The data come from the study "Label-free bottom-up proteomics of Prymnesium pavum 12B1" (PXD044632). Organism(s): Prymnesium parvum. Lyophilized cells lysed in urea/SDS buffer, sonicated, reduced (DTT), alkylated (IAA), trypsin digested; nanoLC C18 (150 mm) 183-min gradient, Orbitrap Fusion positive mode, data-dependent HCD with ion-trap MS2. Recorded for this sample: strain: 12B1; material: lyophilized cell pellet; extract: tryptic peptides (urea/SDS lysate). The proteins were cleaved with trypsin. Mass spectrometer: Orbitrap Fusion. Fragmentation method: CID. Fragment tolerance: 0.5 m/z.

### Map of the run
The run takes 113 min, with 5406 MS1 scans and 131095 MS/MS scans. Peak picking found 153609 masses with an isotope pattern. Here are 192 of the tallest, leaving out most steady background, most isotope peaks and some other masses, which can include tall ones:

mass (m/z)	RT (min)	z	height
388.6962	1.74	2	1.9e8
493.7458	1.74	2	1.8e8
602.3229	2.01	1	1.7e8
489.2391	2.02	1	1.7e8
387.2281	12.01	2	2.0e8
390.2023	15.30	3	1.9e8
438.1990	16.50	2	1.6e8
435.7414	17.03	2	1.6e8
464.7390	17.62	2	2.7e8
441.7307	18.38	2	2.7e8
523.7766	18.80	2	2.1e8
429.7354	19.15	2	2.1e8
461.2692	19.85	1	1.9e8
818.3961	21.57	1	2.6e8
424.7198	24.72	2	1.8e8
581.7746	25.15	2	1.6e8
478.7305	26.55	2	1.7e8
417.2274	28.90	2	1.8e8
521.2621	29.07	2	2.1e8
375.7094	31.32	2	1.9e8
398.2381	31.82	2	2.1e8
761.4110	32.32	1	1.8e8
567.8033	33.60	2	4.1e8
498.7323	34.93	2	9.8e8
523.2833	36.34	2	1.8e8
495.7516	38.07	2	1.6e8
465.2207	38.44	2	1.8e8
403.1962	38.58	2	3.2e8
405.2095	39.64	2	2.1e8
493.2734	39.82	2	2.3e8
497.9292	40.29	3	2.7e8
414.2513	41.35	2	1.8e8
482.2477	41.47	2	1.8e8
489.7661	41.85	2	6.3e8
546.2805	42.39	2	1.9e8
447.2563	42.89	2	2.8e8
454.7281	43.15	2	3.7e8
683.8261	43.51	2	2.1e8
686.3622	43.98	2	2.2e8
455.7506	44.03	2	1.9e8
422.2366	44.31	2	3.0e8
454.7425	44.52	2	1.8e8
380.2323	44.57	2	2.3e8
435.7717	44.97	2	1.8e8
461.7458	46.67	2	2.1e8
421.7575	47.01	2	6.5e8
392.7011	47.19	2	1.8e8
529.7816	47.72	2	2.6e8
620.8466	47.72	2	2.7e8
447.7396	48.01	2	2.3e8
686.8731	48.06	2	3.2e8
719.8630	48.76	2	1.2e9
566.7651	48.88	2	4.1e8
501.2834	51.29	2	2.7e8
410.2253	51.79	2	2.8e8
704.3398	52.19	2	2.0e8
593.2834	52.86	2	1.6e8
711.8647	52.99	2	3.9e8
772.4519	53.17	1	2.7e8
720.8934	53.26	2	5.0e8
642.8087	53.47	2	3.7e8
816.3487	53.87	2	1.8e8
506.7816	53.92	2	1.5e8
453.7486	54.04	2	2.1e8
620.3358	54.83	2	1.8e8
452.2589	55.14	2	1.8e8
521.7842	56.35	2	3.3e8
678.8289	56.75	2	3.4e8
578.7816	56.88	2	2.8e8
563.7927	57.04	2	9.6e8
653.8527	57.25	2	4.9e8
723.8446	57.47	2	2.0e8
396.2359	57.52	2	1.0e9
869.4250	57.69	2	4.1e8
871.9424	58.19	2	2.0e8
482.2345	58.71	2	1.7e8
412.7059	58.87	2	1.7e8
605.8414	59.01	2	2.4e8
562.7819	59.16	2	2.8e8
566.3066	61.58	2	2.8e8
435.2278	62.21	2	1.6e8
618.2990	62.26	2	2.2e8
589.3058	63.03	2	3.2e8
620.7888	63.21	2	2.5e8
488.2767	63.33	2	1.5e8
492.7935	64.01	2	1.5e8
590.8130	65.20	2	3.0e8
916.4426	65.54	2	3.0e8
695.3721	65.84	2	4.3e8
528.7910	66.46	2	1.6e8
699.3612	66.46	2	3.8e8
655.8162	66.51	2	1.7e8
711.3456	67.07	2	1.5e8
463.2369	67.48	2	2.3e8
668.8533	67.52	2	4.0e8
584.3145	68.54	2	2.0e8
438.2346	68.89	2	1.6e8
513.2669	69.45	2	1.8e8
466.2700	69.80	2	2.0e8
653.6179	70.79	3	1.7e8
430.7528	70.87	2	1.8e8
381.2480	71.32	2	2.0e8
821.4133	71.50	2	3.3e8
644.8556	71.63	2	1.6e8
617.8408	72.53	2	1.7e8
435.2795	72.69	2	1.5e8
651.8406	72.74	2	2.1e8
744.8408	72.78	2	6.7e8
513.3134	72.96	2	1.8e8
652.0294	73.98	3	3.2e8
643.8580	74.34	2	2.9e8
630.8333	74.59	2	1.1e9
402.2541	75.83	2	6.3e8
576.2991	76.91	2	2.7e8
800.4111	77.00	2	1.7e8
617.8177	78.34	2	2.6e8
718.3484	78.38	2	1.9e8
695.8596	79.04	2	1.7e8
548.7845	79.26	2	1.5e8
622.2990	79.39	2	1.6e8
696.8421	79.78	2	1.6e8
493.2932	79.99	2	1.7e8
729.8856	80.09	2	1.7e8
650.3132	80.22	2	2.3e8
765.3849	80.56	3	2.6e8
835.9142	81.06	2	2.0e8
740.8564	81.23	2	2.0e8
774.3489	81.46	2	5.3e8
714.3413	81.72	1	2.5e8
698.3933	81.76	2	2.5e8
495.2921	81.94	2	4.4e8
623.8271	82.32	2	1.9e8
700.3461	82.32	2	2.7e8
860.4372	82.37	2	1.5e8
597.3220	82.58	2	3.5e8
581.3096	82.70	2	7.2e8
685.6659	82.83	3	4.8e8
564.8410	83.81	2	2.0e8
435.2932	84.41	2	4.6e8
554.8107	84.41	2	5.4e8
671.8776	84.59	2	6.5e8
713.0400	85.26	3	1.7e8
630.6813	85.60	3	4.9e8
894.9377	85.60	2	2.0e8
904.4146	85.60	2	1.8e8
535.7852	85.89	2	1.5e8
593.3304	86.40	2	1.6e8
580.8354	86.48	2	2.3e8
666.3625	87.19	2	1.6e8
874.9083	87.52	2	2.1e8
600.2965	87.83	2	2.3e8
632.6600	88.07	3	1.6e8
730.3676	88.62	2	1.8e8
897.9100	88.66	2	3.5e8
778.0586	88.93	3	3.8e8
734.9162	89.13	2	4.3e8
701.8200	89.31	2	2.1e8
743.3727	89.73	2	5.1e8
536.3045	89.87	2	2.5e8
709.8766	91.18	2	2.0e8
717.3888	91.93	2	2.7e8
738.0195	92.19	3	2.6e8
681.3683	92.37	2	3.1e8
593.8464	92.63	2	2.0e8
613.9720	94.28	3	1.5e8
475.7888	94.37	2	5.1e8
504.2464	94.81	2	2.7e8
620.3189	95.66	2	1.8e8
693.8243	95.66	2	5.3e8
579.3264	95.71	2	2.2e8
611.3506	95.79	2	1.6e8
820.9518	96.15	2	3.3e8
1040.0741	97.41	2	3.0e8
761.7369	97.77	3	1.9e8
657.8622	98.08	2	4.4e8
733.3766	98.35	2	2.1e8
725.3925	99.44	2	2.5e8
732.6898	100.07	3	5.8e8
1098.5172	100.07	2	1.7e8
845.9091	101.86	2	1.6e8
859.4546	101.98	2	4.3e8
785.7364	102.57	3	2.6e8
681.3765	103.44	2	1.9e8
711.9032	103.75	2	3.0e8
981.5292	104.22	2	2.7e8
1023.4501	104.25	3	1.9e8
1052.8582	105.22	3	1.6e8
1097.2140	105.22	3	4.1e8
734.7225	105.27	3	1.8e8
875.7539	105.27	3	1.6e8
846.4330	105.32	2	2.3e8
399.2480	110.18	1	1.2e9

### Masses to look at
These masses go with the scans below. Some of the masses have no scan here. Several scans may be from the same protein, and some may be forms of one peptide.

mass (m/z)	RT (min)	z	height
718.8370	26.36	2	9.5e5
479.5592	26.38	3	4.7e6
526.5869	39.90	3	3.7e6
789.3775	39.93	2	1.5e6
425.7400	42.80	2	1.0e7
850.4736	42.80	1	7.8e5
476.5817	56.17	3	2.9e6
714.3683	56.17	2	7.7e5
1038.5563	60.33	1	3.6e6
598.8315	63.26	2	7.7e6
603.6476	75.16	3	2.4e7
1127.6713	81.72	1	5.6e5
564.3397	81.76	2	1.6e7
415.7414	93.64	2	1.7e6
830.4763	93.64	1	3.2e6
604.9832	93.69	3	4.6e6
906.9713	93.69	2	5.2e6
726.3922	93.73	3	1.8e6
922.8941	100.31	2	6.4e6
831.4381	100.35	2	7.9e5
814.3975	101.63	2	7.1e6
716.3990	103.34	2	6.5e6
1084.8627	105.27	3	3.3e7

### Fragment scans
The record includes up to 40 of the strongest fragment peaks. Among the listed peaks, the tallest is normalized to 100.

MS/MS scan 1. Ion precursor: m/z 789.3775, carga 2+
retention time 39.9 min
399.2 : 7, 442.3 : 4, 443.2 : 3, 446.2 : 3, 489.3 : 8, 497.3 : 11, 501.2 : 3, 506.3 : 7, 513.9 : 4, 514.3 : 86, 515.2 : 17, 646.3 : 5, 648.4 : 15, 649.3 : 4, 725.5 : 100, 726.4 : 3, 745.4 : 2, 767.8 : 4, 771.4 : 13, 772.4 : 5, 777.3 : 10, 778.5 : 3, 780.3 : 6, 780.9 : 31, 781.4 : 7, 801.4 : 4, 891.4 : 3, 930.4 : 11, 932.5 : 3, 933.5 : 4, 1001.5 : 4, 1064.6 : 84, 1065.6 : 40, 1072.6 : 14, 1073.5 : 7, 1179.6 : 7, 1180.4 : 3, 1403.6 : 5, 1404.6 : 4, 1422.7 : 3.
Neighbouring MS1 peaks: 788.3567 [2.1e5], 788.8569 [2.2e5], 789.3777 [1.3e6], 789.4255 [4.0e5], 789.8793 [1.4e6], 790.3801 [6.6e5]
Candidates, best first:
1. RLEDGTEEAAPYAR (prob. 99%)
Protein: Uncharacterized protein (AB1Y20_012749, A0AB34IIR4)
Fragment assignments:
399.2 : 7 [b3+], 442.3 : 4 [none], 443.2 : 3 [none], 446.2 : 3 [none], 489.3 : 8 [y4-NH3+], 497.3 : 11 [b4-NH3+], 501.2 : 3 [b9++], 506.3 : 7 [y4+], 513.9 : 4 [none], 514.3 : 86 [b4+], 515.2 : 17 [b4+ M+1], 646.3 : 5 [none], 648.4 : 15 [y6+], 649.3 : 4 [y6+ M+1], 725.5 : 100 [none], 726.4 : 3 [none], 745.4 : 2 [none], 767.8 : 4 [none], 771.4 : 13 [none], 772.4 : 5 [none], 777.3 : 10 [y7+], 778.5 : 3 [y7+ M+1], 780.3 : 6 [none], 780.9 : 31 [parent-H2O++], 781.4 : 7 [none], 801.4 : 4 [b7+], 891.4 : 3 [none], 930.4 : 11 [b8+], 932.5 : 3 [none], 933.5 : 4 [none], 1001.5 : 4 [b9+], 1064.6 : 84 [y10+], 1065.6 : 40 [y10+ M+1], 1072.6 : 14 [b10+], 1073.5 : 7 [b10+ M+1], 1179.6 : 7 [y11+], 1180.4 : 3 [y11+ M+1], 1403.6 : 5 [none], 1404.6 : 4 [none], 1422.7 : 3 [none].

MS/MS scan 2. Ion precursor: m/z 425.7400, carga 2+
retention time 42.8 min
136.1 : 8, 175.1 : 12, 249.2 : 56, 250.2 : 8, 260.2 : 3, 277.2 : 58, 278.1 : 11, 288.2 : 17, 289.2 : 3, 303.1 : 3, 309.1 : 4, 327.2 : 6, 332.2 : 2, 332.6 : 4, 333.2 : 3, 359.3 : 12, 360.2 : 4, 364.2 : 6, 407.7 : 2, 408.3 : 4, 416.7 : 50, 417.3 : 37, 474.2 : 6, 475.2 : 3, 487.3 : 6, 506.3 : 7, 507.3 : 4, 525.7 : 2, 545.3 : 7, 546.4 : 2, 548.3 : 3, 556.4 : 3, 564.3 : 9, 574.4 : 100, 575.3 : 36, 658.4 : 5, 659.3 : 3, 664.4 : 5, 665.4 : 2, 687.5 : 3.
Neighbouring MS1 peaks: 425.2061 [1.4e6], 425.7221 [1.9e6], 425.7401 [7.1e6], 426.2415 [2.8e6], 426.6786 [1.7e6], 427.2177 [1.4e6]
Candidates, best first:
1. YLSALQR (prob. 95%)
Protein: Uncharacterized protein (AB1Y20_012749, A0AB34IIR4)
Fragment assignments:
136.1 : 8 [none], 175.1 : 12 [y1+], 249.2 : 56 [a2+], 250.2 : 8 [none], 260.2 : 3 [none], 277.2 : 58 [b2+], 278.1 : 11 [none], 288.2 : 17 [none], 289.2 : 3 [none], 303.1 : 3 [y2+], 309.1 : 4 [none], 327.2 : 6 [none], 332.2 : 2 [none], 332.6 : 4 [none], 333.2 : 3 [none], 359.3 : 12 [none], 360.2 : 4 [none], 364.2 : 6 [b3+], 407.7 : 2 [none], 408.3 : 4 [none], 416.7 : 50 [parent-H2O++], 417.3 : 37 [none], 474.2 : 6 [none], 475.2 : 3 [none], 487.3 : 6 [y4+], 506.3 : 7 [none], 507.3 : 4 [none], 525.7 : 2 [none], 545.3 : 7 [none], 546.4 : 2 [none], 548.3 : 3 [b5+], 556.4 : 3 [y5-H2O+], 564.3 : 9 [none], 574.4 : 100 [y5+], 575.3 : 36 [y5+ M+1], 658.4 : 5 [b6-H2O+], 659.3 : 3 [none], 664.4 : 5 [none], 665.4 : 2 [none], 687.5 : 3 [y6+].

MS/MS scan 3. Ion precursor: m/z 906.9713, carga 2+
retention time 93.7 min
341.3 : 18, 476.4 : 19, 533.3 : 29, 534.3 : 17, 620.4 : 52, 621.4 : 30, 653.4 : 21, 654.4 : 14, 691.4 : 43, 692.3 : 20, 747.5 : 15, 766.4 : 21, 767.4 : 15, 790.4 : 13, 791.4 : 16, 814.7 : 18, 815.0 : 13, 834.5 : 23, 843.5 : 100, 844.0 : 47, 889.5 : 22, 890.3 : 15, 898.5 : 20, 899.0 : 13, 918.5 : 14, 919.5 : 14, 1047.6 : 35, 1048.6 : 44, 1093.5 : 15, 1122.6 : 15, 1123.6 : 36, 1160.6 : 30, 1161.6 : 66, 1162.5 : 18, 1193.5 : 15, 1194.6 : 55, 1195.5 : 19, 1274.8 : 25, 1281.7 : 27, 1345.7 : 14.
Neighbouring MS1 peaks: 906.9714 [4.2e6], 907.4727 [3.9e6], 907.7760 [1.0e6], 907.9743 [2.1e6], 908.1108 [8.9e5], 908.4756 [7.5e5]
Candidates, best first:
1. GAPQDAIIEQVASGSTLR (prob. 90%)
Protein: Uncharacterized protein (AB1Y20_012749, A0AB34IIR4)
Fragment assignments:
341.3 : 18 [none], 476.4 : 19 [y4+], 533.3 : 29 [y5+], 534.3 : 17 [none], 620.4 : 52 [y6+], 621.4 : 30 [none], 653.4 : 21 [b7+], 654.4 : 14 [none], 691.4 : 43 [y7+], 692.3 : 20 [y7+ M+1], 747.5 : 15 [none], 766.4 : 21 [b8+], 767.4 : 15 [none], 790.4 : 13 [y8+], 791.4 : 16 [none], 814.7 : 18 [none], 815.0 : 13 [none], 834.5 : 23 [none], 843.5 : 100 [none], 844.0 : 47 [none], 889.5 : 22 [none], 890.3 : 15 [none], 898.5 : 20 [none], 899.0 : 13 [none], 918.5 : 14 [y9+], 919.5 : 14 [none], 1047.6 : 35 [y10+], 1048.6 : 44 [none], 1093.5 : 15 [none], 1122.6 : 15 [b11+], 1123.6 : 36 [none], 1160.6 : 30 [y11+], 1161.6 : 66 [none], 1162.5 : 18 [none], 1193.5 : 15 [b12+], 1194.6 : 55 [none], 1195.5 : 19 [none], 1274.8 : 25 [none], 1281.7 : 27 [none], 1345.7 : 14 [none].

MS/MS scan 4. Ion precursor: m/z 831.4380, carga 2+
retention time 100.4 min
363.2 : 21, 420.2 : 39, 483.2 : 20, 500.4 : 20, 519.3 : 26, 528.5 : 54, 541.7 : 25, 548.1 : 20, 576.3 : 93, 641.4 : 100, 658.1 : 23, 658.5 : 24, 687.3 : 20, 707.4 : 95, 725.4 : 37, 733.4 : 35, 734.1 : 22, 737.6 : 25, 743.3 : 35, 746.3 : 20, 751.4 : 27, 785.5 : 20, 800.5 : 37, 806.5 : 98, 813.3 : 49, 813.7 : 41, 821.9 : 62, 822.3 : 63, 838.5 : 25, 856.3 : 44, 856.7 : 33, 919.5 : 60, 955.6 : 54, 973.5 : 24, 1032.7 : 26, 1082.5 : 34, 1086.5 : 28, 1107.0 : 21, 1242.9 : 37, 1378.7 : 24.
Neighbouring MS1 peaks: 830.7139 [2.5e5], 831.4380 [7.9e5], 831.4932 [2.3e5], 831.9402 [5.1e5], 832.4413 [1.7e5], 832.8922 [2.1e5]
Candidates, best first:
1. AVLSGDSLIVMGVDASK (prob. 99%)
Protein: Uncharacterized protein (AB1Y20_012749, A0AB34IIR4)
Fragment assignments:
363.2 : 21 [none], 420.2 : 39 [y4+], 483.2 : 20 [none], 500.4 : 20 [none], 519.3 : 26 [y5+], 528.5 : 54 [none], 541.7 : 25 [none], 548.1 : 20 [none], 576.3 : 93 [y6+], 641.4 : 100 [none], 658.1 : 23 [none], 658.5 : 24 [none], 687.3 : 20 [none], 707.4 : 95 [y7+], 725.4 : 37 [b8-H2O+], 733.4 : 35 [none], 734.1 : 22 [none], 737.6 : 25 [y15-H2O++], 743.3 : 35 [b8+], 746.3 : 20 [y15++], 751.4 : 27 [none], 785.5 : 20 [none], 800.5 : 37 [none], 806.5 : 98 [y8+], 813.3 : 49 [none], 813.7 : 41 [none], 821.9 : 62 [none], 822.3 : 63 [parent-H2O++], 838.5 : 25 [b9-H2O+], 856.3 : 44 [none], 856.7 : 33 [b9+], 919.5 : 60 [y9+], 955.6 : 54 [b10+], 973.5 : 24 [none], 1032.7 : 26 [y10+], 1082.5 : 34 [none], 1086.5 : 28 [b11+], 1107.0 : 21 [none], 1242.9 : 37 [b13+], 1378.7 : 24 [y14+].

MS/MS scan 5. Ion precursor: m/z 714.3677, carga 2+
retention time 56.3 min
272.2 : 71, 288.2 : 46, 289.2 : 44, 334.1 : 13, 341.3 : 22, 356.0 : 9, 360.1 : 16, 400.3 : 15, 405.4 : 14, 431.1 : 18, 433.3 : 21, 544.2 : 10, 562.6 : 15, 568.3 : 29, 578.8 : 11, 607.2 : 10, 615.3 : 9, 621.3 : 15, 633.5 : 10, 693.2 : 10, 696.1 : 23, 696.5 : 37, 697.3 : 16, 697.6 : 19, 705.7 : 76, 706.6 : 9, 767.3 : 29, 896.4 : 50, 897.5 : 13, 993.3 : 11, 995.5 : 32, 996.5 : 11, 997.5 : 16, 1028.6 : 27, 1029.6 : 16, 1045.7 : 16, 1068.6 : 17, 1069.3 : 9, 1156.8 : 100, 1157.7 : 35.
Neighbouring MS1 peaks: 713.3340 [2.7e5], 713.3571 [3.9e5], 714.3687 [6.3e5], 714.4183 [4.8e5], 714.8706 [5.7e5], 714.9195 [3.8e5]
Candidates, best first:
1. VSFVVEAQHAANR (prob. 99%)
Protein: Uncharacterized protein (AB1Y20_012749, A0AB34IIR4)
Fragment assignments:
272.2 : 71 [y2-NH3+], 288.2 : 46 [none], 289.2 : 44 [none], 334.1 : 13 [b3+], 341.3 : 22 [none], 356.0 : 9 [none], 360.1 : 16 [y3+], 400.3 : 15 [none], 405.4 : 14 [a4+], 431.1 : 18 [y4+], 433.3 : 21 [b4+], 544.2 : 10 [none], 562.6 : 15 [none], 568.3 : 29 [y5+], 578.8 : 11 [none], 607.2 : 10 [none], 615.3 : 9 [none], 621.3 : 15 [y11++], 633.5 : 10 [none], 693.2 : 10 [none], 696.1 : 23 [none], 696.5 : 37 [y6+], 697.3 : 16 [none], 697.6 : 19 [none], 705.7 : 76 [parent-H2O++], 706.6 : 9 [none], 767.3 : 29 [y7+], 896.4 : 50 [y8+], 897.5 : 13 [y8+ M+1], 993.3 : 11 [none], 995.5 : 32 [y9+], 996.5 : 11 [y9+ M+1], 997.5 : 16 [b9+], 1028.6 : 27 [none], 1029.6 : 16 [none], 1045.7 : 16 [none], 1068.6 : 17 [b10+], 1069.3 : 9 [none], 1156.8 : 100 [none], 1157.7 : 35 [none].

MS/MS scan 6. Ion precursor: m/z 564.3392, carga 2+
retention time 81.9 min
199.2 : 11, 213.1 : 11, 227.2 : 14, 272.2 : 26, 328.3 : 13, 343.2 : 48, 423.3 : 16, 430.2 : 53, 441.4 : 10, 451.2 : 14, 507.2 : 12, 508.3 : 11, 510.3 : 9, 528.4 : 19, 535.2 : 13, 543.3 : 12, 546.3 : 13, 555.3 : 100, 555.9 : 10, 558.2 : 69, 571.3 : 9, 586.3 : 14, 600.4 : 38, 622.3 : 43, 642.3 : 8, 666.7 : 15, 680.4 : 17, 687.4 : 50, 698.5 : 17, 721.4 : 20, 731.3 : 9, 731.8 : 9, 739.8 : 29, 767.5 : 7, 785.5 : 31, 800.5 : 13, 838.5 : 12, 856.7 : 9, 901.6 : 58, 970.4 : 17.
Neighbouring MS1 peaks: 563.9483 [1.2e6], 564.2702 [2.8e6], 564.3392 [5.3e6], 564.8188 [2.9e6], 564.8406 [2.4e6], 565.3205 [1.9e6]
Candidates, best first:
1. LLTLSGISAPR (prob. 99%)
Protein: Uncharacterized protein (AB1Y20_012749, A0AB34IIR4)
Fragment assignments:
199.2 : 11 [a2+], 213.1 : 11 [none], 227.2 : 14 [b2+], 272.2 : 26 [y2+], 328.3 : 13 [b3+], 343.2 : 48 [y3+], 423.3 : 16 [b4-H2O+], 430.2 : 53 [y4+], 441.4 : 10 [b4+], 451.2 : 14 [y9++], 507.2 : 12 [none], 508.3 : 11 [none], 510.3 : 9 [b5-H2O+], 528.4 : 19 [b5+], 535.2 : 13 [none], 543.3 : 12 [y5+], 546.3 : 13 [none], 555.3 : 100 [parent-H2O++], 555.9 : 10 [none], 558.2 : 69 [none], 571.3 : 9 [none], 586.3 : 14 [none], 600.4 : 38 [y6+], 622.3 : 43 [none], 642.3 : 8 [none], 666.7 : 15 [none], 680.4 : 17 [b7-H2O+], 687.4 : 50 [y7+], 698.5 : 17 [b7+], 721.4 : 20 [none], 731.3 : 9 [none], 731.8 : 9 [none], 739.8 : 29 [none], 767.5 : 7 [b8-H2O+], 785.5 : 31 [b8+], 800.5 : 13 [y8+], 838.5 : 12 [b9-H2O+], 856.7 : 9 [b9+], 901.6 : 58 [y9+], 970.4 : 17 [none].

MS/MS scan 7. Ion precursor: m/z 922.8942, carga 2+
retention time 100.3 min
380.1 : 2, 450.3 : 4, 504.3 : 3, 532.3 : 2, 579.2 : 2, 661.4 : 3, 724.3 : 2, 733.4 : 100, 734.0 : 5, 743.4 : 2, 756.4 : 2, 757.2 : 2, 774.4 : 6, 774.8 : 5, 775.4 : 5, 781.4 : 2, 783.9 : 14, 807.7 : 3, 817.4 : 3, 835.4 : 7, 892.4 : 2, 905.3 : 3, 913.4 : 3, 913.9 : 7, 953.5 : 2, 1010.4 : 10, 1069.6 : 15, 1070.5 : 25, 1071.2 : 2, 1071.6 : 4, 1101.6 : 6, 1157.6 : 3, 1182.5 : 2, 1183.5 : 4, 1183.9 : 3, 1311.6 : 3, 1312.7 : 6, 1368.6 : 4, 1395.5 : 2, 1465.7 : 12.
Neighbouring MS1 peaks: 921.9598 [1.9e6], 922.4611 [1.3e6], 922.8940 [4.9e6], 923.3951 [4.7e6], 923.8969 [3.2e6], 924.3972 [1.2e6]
Candidates, best first:
1. DYTPPNFGGDMAEFAGR (prob. 99%)
Protein: Uncharacterized protein (AB1Y20_012749, A0AB34IIR4)
Fragment assignments:
380.1 : 2 [b3+], 450.3 : 4 [y4+], 504.3 : 3 [none], 532.3 : 2 [none], 579.2 : 2 [none], 661.4 : 3 [none], 724.3 : 2 [y14-H2O++], 733.4 : 100 [y14++], 734.0 : 5 [none], 743.4 : 2 [none], 756.4 : 2 [none], 757.2 : 2 [none], 774.4 : 6 [none], 774.8 : 5 [none], 775.4 : 5 [none], 781.4 : 2 [y7+], 783.9 : 14 [y15++], 807.7 : 3 [none], 817.4 : 3 [b7-H2O+], 835.4 : 7 [b7+], 892.4 : 2 [b8+], 905.3 : 3 [none], 913.4 : 3 [none], 913.9 : 7 [parent-H2O++], 953.5 : 2 [y9+], 1010.4 : 10 [y10+], 1069.6 : 15 [none], 1070.5 : 25 [none], 1071.2 : 2 [none], 1071.6 : 4 [none], 1101.6 : 6 [none], 1157.6 : 3 [y11+], 1182.5 : 2 [none], 1183.5 : 4 [none], 1183.9 : 3 [none], 1311.6 : 3 [none], 1312.7 : 6 [none], 1368.6 : 4 [y13+], 1395.5 : 2 [b13+], 1465.7 : 12 [y14+].

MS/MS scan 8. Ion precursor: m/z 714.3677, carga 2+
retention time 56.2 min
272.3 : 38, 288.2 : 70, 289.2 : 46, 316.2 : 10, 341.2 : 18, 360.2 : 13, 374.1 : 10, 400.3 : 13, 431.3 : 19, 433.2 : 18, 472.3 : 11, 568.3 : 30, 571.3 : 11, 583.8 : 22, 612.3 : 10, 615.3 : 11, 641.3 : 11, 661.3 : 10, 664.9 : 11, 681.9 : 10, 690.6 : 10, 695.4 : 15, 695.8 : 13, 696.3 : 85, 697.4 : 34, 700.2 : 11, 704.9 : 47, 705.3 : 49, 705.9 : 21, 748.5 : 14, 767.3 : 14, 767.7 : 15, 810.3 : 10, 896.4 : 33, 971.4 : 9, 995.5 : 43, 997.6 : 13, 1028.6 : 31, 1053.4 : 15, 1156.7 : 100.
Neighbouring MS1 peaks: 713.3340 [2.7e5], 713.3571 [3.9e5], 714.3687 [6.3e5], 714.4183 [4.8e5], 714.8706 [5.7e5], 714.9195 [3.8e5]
Same precursor as scan 5 and at about the same time. Shared peaks include scan 5's b9+, y3+, y4+, y5+, y6+, y7+, y8+ and y9+.
Candidates, best first:
1. VSFVVEAQHAANR (prob. 99%)
Protein: Uncharacterized protein (AB1Y20_012749, A0AB34IIR4)
Fragment assignments:
272.3 : 38 [none], 288.2 : 70 [none], 289.2 : 46 [none], 316.2 : 10 [b3-H2O+], 341.2 : 18 [none], 360.2 : 13 [y3+], 374.1 : 10 [none], 400.3 : 13 [none], 431.3 : 19 [y4+], 433.2 : 18 [b4+], 472.3 : 11 [none], 568.3 : 30 [y5+], 571.3 : 11 [none], 583.8 : 22 [none], 612.3 : 10 [none], 615.3 : 11 [none], 641.3 : 11 [none], 661.3 : 10 [b6+], 664.9 : 11 [y12++], 681.9 : 10 [none], 690.6 : 10 [none], 695.4 : 15 [none], 695.8 : 13 [none], 696.3 : 85 [y6+], 697.4 : 34 [y6+ M+1], 700.2 : 11 [none], 704.9 : 47 [none], 705.3 : 49 [parent-H2O++], 705.9 : 21 [none], 748.5 : 14 [none], 767.3 : 14 [y7+], 767.7 : 15 [none], 810.3 : 10 [none], 896.4 : 33 [y8+], 971.4 : 9 [none], 995.5 : 43 [y9+], 997.6 : 13 [b9+], 1028.6 : 31 [none], 1053.4 : 15 [none], 1156.7 : 100 [none].

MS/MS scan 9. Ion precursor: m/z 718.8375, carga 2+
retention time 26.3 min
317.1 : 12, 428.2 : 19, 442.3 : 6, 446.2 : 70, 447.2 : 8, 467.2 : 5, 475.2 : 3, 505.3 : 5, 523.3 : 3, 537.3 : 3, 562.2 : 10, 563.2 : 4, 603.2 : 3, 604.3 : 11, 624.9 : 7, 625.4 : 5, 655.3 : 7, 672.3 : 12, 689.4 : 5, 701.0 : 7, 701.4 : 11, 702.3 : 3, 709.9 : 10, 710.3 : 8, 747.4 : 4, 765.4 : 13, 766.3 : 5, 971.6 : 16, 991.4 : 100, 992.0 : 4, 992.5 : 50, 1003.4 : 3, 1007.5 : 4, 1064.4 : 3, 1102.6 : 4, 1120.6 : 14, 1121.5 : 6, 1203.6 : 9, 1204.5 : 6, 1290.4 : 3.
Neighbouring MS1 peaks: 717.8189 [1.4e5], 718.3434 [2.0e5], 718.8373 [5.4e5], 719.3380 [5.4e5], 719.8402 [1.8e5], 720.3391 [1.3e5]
Candidates, best first:
1. MGKEPEPYAAESK (prob. 99%)
Protein: Uncharacterized protein (AB1Y20_012749, A0AB34IIR4)
Fragment assignments:
317.1 : 12 [b3+], 428.2 : 19 [b4-H2O+], 442.3 : 6 [none], 446.2 : 70 [b4+], 447.2 : 8 [b4+ M+1], 467.2 : 5 [none], 475.2 : 3 [none], 505.3 : 5 [y5+], 523.3 : 3 [none], 537.3 : 3 [none], 562.2 : 10 [none], 563.2 : 4 [none], 603.2 : 3 [none], 604.3 : 11 [none], 624.9 : 7 [y11++], 625.4 : 5 [none], 655.3 : 7 [b6-NH3+], 672.3 : 12 [b6+], 689.4 : 5 [none], 701.0 : 7 [none], 701.4 : 11 [none], 702.3 : 3 [none], 709.9 : 10 [parent-H2O++], 710.3 : 8 [none], 747.4 : 4 [y7-H2O+], 765.4 : 13 [y7+], 766.3 : 5 [y7+ M+1], 971.6 : 16 [none], 991.4 : 100 [y9+], 992.0 : 4 [none], 992.5 : 50 [none], 1003.4 : 3 [b9+], 1007.5 : 4 [none], 1064.4 : 3 [none], 1102.6 : 4 [y10-H2O+], 1120.6 : 14 [y10+], 1121.5 : 6 [y10+ M+1], 1203.6 : 9 [b11+], 1204.5 : 6 [b11+ M+1], 1290.4 : 3 [none].

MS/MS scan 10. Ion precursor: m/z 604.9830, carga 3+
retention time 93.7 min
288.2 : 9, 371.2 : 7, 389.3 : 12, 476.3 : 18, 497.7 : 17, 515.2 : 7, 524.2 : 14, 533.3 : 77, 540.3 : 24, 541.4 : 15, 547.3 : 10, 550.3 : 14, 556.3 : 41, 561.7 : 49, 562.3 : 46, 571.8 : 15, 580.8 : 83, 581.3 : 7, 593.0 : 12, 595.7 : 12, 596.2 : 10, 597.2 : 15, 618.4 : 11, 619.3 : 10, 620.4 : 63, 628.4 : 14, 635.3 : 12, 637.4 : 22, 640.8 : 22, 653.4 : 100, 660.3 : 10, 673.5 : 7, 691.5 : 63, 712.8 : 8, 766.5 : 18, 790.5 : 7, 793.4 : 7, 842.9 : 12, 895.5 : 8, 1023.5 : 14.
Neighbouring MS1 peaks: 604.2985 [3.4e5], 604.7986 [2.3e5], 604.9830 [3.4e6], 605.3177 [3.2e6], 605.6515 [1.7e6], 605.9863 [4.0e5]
Same neutral mass as scan 3, in a different charge state and at about the same time. The peaks in common include that scan's b7+, b8+, y4+, y5+, y6+, y7+ and y8+.
Candidates, best first:
1. GAPQDAIIEQVASGSTLR (prob. 99%)
Protein: Uncharacterized protein (AB1Y20_012749, A0AB34IIR4)
Fragment assignments:
288.2 : 9 [y2+], 371.2 : 7 [y3-H2O+], 389.3 : 12 [y3+], 476.3 : 18 [y4+], 497.7 : 17 [none], 515.2 : 7 [none], 524.2 : 14 [y10++], 533.3 : 77 [y5+], 540.3 : 24 [b6+], 541.4 : 15 [none], 547.3 : 10 [none], 550.3 : 14 [none], 556.3 : 41 [none], 561.7 : 49 [b11++], 562.3 : 46 [none], 571.8 : 15 [none], 580.8 : 83 [y11++], 581.3 : 7 [none], 593.0 : 12 [none], 595.7 : 12 [none], 596.2 : 10 [none], 597.2 : 15 [b12++], 618.4 : 11 [none], 619.3 : 10 [none], 620.4 : 63 [y6+], 628.4 : 14 [y12-H2O++], 635.3 : 12 [b7-H2O+], 637.4 : 22 [y12++], 640.8 : 22 [b13++], 653.4 : 100 [b7+], 660.3 : 10 [b14-H2O++], 673.5 : 7 [none], 691.5 : 63 [y7+], 712.8 : 8 [b15++], 766.5 : 18 [b8+], 790.5 : 7 [y8+], 793.4 : 7 [none], 842.9 : 12 [y16++], 895.5 : 8 [b9+], 1023.5 : 14 [b10+].

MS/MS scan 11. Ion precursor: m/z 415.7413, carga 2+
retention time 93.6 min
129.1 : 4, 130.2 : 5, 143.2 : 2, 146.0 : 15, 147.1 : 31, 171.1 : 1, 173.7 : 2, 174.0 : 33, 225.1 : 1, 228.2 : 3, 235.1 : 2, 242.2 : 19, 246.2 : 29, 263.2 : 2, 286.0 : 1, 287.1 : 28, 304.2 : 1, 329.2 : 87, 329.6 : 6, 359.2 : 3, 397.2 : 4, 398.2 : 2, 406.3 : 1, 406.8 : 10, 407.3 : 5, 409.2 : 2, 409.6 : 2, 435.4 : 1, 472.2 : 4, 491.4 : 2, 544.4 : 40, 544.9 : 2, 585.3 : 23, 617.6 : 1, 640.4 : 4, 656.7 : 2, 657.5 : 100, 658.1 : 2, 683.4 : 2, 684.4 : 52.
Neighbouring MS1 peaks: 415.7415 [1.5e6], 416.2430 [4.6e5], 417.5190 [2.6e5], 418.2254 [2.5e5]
Candidates, best first:
1. (+42.01)-MLQGIVK (prob. 99%)
Protein: Uncharacterized protein (AB1Y20_012749, A0AB34IIR4)
Fragment assignments:
129.1 : 4 [y1-H2O+], 130.2 : 5 [y1-NH3+], 143.2 : 2 [none], 146.0 : 15 [a1+], 147.1 : 31 [y1+], 171.1 : 1 [none], 173.7 : 2 [none], 174.0 : 33 [b1+], 225.1 : 1 [none], 228.2 : 3 [y2-H2O+], 235.1 : 2 [none], 242.2 : 19 [none], 246.2 : 29 [y2+], 263.2 : 2 [none], 286.0 : 1 [none], 287.1 : 28 [b2+], 304.2 : 1 [none], 329.2 : 87 [y6++], 329.6 : 6 [none], 359.2 : 3 [y3+], 397.2 : 4 [b3-H2O+], 398.2 : 2 [none], 406.3 : 1 [none], 406.8 : 10 [parent-H2O++], 407.3 : 5 [none], 409.2 : 2 [none], 409.6 : 2 [none], 435.4 : 1 [none], 472.2 : 4 [b4+], 491.4 : 2 [none], 544.4 : 40 [y5+], 544.9 : 2 [none], 585.3 : 23 [b5+], 617.6 : 1 [none], 640.4 : 4 [y6-NH3+], 656.7 : 2 [none], 657.5 : 100 [y6+], 658.1 : 2 [none], 683.4 : 2 [none], 684.4 : 52 [b6+].

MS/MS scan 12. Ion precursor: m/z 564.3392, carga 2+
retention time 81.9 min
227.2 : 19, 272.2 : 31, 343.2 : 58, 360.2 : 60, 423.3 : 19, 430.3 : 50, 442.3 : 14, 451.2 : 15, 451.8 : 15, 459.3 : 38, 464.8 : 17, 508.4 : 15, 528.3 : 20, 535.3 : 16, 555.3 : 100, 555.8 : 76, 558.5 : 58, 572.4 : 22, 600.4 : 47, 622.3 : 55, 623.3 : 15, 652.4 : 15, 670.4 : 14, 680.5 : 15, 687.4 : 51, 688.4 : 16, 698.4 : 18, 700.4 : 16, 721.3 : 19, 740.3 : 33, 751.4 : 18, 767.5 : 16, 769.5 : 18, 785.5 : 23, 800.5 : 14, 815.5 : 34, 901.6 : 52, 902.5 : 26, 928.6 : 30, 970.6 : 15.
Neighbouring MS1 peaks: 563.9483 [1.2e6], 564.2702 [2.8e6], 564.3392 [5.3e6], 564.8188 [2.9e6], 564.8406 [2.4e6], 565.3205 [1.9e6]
The same precursor as scan 6 and at about the same time. Shared peaks include that scan's y2+, y3+, y4+, y6+, y7+, y8+, y9+ and y9++.
Candidates, best first:
1. LLTLSGISAPR (prob. 99%)
Protein: Uncharacterized protein (AB1Y20_012749, A0AB34IIR4)
Fragment assignments:
227.2 : 19 [b2+], 272.2 : 31 [y2+], 343.2 : 58 [y3+], 360.2 : 60 [none], 423.3 : 19 [b4-H2O+], 430.3 : 50 [y4+], 442.3 : 14 [y9-H2O++], 451.2 : 15 [y9++], 451.8 : 15 [none], 459.3 : 38 [none], 464.8 : 17 [none], 508.4 : 15 [none], 528.3 : 20 [b5+], 535.3 : 16 [none], 555.3 : 100 [parent-H2O++], 555.8 : 76 [none], 558.5 : 58 [none], 572.4 : 22 [none], 600.4 : 47 [y6+], 622.3 : 55 [none], 623.3 : 15 [none], 652.4 : 15 [none], 670.4 : 14 [y7-NH3+], 680.5 : 15 [b7-H2O+], 687.4 : 51 [y7+], 688.4 : 16 [y7+ M+1], 698.4 : 18 [b7+], 700.4 : 16 [none], 721.3 : 19 [none], 740.3 : 33 [none], 751.4 : 18 [none], 767.5 : 16 [b8-H2O+], 769.5 : 18 [none], 785.5 : 23 [b8+], 800.5 : 14 [y8+], 815.5 : 34 [none], 901.6 : 52 [y9+], 902.5 : 26 [y9+ M+1], 928.6 : 30 [none], 970.6 : 15 [none].

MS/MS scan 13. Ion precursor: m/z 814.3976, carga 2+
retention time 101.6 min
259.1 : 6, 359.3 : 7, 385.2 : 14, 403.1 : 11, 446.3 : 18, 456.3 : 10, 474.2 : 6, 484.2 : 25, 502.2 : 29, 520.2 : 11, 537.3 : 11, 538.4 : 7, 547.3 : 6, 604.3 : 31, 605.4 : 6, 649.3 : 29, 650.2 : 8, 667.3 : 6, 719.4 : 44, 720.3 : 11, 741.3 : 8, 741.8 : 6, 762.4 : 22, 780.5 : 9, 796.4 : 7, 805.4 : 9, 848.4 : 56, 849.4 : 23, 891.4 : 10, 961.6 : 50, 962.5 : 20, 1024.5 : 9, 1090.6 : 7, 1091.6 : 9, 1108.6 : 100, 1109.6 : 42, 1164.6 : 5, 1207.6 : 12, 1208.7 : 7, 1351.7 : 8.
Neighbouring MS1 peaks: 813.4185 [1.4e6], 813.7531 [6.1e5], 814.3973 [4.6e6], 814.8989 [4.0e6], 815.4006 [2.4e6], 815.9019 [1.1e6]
Candidates, best first:
1. EFGSVFLEDGTSLAR (prob. 99%)
Protein: Uncharacterized protein (AB1Y20_012749, A0AB34IIR4)
Fragment assignments:
259.1 : 6 [b2-H2O+], 359.3 : 7 [y3+], 385.2 : 14 [none], 403.1 : 11 [b4-H2O+], 446.3 : 18 [y4+], 456.3 : 10 [none], 474.2 : 6 [none], 484.2 : 25 [none], 502.2 : 29 [b5-H2O+], 520.2 : 11 [b5+], 537.3 : 11 [none], 538.4 : 7 [none], 547.3 : 6 [y5+], 604.3 : 31 [y6+], 605.4 : 6 [y6+ M+1], 649.3 : 29 [b6-H2O+], 650.2 : 8 [b6-H2O+ M+1], 667.3 : 6 [b6+], 719.4 : 44 [y7+], 720.3 : 11 [y7+ M+1], 741.3 : 8 [none], 741.8 : 6 [none], 762.4 : 22 [b7-H2O+], 780.5 : 9 [b7+], 796.4 : 7 [none], 805.4 : 9 [parent-H2O++], 848.4 : 56 [y8+], 849.4 : 23 [y8+ M+1], 891.4 : 10 [b8-H2O+], 961.6 : 50 [y9+], 962.5 : 20 [y9+ M+1], 1024.5 : 9 [b9+], 1090.6 : 7 [y10-H2O+], 1091.6 : 9 [y10-NH3+], 1108.6 : 100 [y10+], 1109.6 : 42 [y10+ M+1], 1164.6 : 5 [b11-H2O+], 1207.6 : 12 [y11+], 1208.7 : 7 [y11+ M+1], 1351.7 : 8 [y13+].

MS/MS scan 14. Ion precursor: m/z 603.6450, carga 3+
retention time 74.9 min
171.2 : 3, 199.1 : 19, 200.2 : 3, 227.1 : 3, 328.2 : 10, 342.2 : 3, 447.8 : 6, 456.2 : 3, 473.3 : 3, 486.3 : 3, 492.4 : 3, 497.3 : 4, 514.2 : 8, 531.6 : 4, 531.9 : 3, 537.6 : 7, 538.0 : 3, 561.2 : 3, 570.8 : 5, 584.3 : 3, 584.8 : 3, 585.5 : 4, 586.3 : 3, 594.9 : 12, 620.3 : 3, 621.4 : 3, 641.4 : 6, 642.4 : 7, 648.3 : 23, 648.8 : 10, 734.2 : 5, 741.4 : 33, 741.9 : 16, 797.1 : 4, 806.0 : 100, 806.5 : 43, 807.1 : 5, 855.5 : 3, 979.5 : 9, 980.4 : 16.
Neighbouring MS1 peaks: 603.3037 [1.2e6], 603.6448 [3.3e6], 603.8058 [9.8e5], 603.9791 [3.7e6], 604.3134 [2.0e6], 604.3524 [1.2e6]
Candidates, best first:
1. VVEWSSQVTEHAPALR (prob. 99%)
Protein: Uncharacterized protein (AB1Y20_012749, A0AB34IIR4)
Fragment assignments:
171.2 : 3 [a2+], 199.1 : 19 [b2+], 200.2 : 3 [none], 227.1 : 3 [none], 328.2 : 10 [b3+], 342.2 : 3 [y3-NH3+], 447.8 : 6 [y8++], 456.2 : 3 [y4+], 473.3 : 3 [none], 486.3 : 3 [none], 492.4 : 3 [none], 497.3 : 4 [y9++], 514.2 : 8 [b4+], 531.6 : 4 [none], 531.9 : 3 [none], 537.6 : 7 [none], 538.0 : 3 [none], 561.2 : 3 [none], 570.8 : 5 [none], 584.3 : 3 [none], 584.8 : 3 [none], 585.5 : 4 [none], 586.3 : 3 [none], 594.9 : 12 [none], 620.3 : 3 [none], 621.4 : 3 [none], 641.4 : 6 [none], 642.4 : 7 [none], 648.3 : 23 [y12++], 648.8 : 10 [none], 734.2 : 5 [none], 741.4 : 33 [y13++], 741.9 : 16 [none], 797.1 : 4 [none], 806.0 : 100 [y14++], 806.5 : 43 [none], 807.1 : 5 [none], 855.5 : 3 [y15++], 979.5 : 9 [none], 980.4 : 16 [none].

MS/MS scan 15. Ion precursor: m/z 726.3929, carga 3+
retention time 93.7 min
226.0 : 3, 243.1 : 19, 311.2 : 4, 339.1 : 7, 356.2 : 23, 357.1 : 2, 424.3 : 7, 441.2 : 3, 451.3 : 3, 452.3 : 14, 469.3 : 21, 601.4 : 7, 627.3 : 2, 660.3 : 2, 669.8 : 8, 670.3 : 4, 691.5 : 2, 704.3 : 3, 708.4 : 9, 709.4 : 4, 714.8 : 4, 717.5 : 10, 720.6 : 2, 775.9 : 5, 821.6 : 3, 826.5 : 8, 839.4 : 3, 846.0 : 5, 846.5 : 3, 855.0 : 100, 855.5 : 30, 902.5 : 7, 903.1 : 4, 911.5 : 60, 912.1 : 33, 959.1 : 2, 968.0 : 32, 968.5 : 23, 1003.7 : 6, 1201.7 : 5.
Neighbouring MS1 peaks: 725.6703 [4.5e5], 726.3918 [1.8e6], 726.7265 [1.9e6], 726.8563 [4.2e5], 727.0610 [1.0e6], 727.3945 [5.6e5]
Candidates, best first:
1. NGALLGTVLHPQGNMSVELVK (prob. 90%)
Protein: Uncharacterized protein (AB1Y20_012749, A0AB34IIR4)
Fragment assignments:
226.0 : 3 [b3-NH3+], 243.1 : 19 [b3+], 311.2 : 4 [none], 339.1 : 7 [b4-NH3+], 356.2 : 23 [b4+], 357.1 : 2 [b4+ M+1], 424.3 : 7 [none], 441.2 : 3 [none], 451.3 : 3 [b5-H2O+], 452.3 : 14 [b5-NH3+], 469.3 : 21 [b5+], 601.4 : 7 [none], 627.3 : 2 [b7+], 660.3 : 2 [none], 669.8 : 8 [y12++], 670.3 : 4 [none], 691.5 : 2 [none], 704.3 : 3 [none], 708.4 : 9 [b8-H2O+], 709.4 : 4 [none], 714.8 : 4 [none], 717.5 : 10 [y13-H2O++], 720.6 : 2 [none], 775.9 : 5 [y14++], 821.6 : 3 [none], 826.5 : 8 [y15++], 839.4 : 3 [b9+], 846.0 : 5 [none], 846.5 : 3 [none], 855.0 : 100 [y16++], 855.5 : 30 [none], 902.5 : 7 [none], 903.1 : 4 [none], 911.5 : 60 [y17++], 912.1 : 33 [none], 959.1 : 2 [y18-H2O++], 968.0 : 32 [y18++], 968.5 : 23 [none], 1003.7 : 6 [y19++], 1201.7 : 5 [none].

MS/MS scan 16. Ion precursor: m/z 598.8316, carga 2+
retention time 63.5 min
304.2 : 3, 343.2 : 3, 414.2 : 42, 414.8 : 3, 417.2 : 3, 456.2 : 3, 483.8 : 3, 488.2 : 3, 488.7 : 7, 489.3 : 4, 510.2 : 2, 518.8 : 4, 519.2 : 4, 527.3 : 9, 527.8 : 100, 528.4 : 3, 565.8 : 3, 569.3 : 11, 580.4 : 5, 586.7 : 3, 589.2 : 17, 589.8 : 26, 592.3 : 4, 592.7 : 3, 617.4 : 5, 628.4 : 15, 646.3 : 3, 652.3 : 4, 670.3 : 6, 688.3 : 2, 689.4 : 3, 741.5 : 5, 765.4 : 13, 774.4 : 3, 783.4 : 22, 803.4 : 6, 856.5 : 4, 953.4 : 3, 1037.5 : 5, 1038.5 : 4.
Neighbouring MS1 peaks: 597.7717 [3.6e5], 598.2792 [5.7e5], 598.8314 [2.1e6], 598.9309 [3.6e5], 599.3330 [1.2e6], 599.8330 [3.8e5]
Candidates, best first:
1. AAPTDLTIPAAR (prob. 99%)
Protein: Uncharacterized protein (AB1Y20_012749, A0AB34IIR4)
Fragment assignments:
304.2 : 3 [none], 343.2 : 3 [none], 414.2 : 42 [y4+], 414.8 : 3 [none], 417.2 : 3 [none], 456.2 : 3 [b5+], 483.8 : 3 [none], 488.2 : 3 [none], 488.7 : 7 [none], 489.3 : 4 [none], 510.2 : 2 [none], 518.8 : 4 [none], 519.2 : 4 [none], 527.3 : 9 [y5+], 527.8 : 100 [y10++], 528.4 : 3 [none], 565.8 : 3 [none], 569.3 : 11 [b6+], 580.4 : 5 [none], 586.7 : 3 [none], 589.2 : 17 [none], 589.8 : 26 [parent-H2O++], 592.3 : 4 [none], 592.7 : 3 [none], 617.4 : 5 [none], 628.4 : 15 [y6+], 646.3 : 3 [none], 652.3 : 4 [b7-H2O+], 670.3 : 6 [b7+], 688.3 : 2 [none], 689.4 : 3 [none], 741.5 : 5 [y7+], 765.4 : 13 [b8-H2O+], 774.4 : 3 [none], 783.4 : 22 [b8+], 803.4 : 6 [none], 856.5 : 4 [y8+], 953.4 : 3 [none], 1037.5 : 5 [y10-NH3+], 1038.5 : 4 [y10-NH3+ M+1].

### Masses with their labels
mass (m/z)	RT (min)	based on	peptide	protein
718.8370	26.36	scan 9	MGKEPEPYAAESK	Uncharacterized protein (A0AB34IIR4)
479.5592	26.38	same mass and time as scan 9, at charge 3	MGKEPEPYAAESK	Uncharacterized protein (A0AB34IIR4)
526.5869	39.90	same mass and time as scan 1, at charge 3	RLEDGTEEAAPYAR	Uncharacterized protein (A0AB34IIR4)
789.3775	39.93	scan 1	RLEDGTEEAAPYAR	Uncharacterized protein (A0AB34IIR4)
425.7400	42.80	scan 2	YLSALQR	Uncharacterized protein (A0AB34IIR4)
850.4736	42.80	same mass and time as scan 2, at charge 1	YLSALQR	Uncharacterized protein (A0AB34IIR4)
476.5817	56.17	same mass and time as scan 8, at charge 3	VSFVVEAQHAANR	Uncharacterized protein (A0AB34IIR4)
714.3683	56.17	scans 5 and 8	VSFVVEAQHAANR	Uncharacterized protein (A0AB34IIR4)
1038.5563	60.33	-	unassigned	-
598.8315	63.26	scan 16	AAPTDLTIPAAR	Uncharacterized protein (A0AB34IIR4)
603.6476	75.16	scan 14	VVEWSSQVTEHAPALR	Uncharacterized protein (A0AB34IIR4)
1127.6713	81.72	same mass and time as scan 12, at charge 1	LLTLSGISAPR	Uncharacterized protein (A0AB34IIR4)
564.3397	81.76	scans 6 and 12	LLTLSGISAPR	Uncharacterized protein (A0AB34IIR4)
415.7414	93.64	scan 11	(+42.01)-MLQGIVK	Uncharacterized protein (A0AB34IIR4)
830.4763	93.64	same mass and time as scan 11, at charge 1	(+42.01)-MLQGIVK	Uncharacterized protein (A0AB34IIR4)
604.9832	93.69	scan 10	GAPQDAIIEQVASGSTLR	Uncharacterized protein (A0AB34IIR4)
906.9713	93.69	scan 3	GAPQDAIIEQVASGSTLR	Uncharacterized protein (A0AB34IIR4)
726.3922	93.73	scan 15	NGALLGTVLHPQGNMSVELVK	Uncharacterized protein (A0AB34IIR4)
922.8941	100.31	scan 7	DYTPPNFGGDMAEFAGR	Uncharacterized protein (A0AB34IIR4)
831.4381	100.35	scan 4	AVLSGDSLIVMGVDASK	Uncharacterized protein (A0AB34IIR4)
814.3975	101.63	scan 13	EFGSVFLEDGTSLAR	Uncharacterized protein (A0AB34IIR4)
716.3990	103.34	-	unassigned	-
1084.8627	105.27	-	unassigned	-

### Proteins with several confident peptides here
- Scans 1, 2, 3, 4, 5, 6, 7, 8, 9, 10, 11, 12, 13, 14, 15 and 16: 13 peptides of Uncharacterized protein (AB1Y20_012749, A0AB34IIR4). These scans cover residues 1-24, 31-41, 70-97, 167-184, 208-221, 246-266, 272-287, 303-319, 351-363, 459-470 and 476-482 of its 883 residues.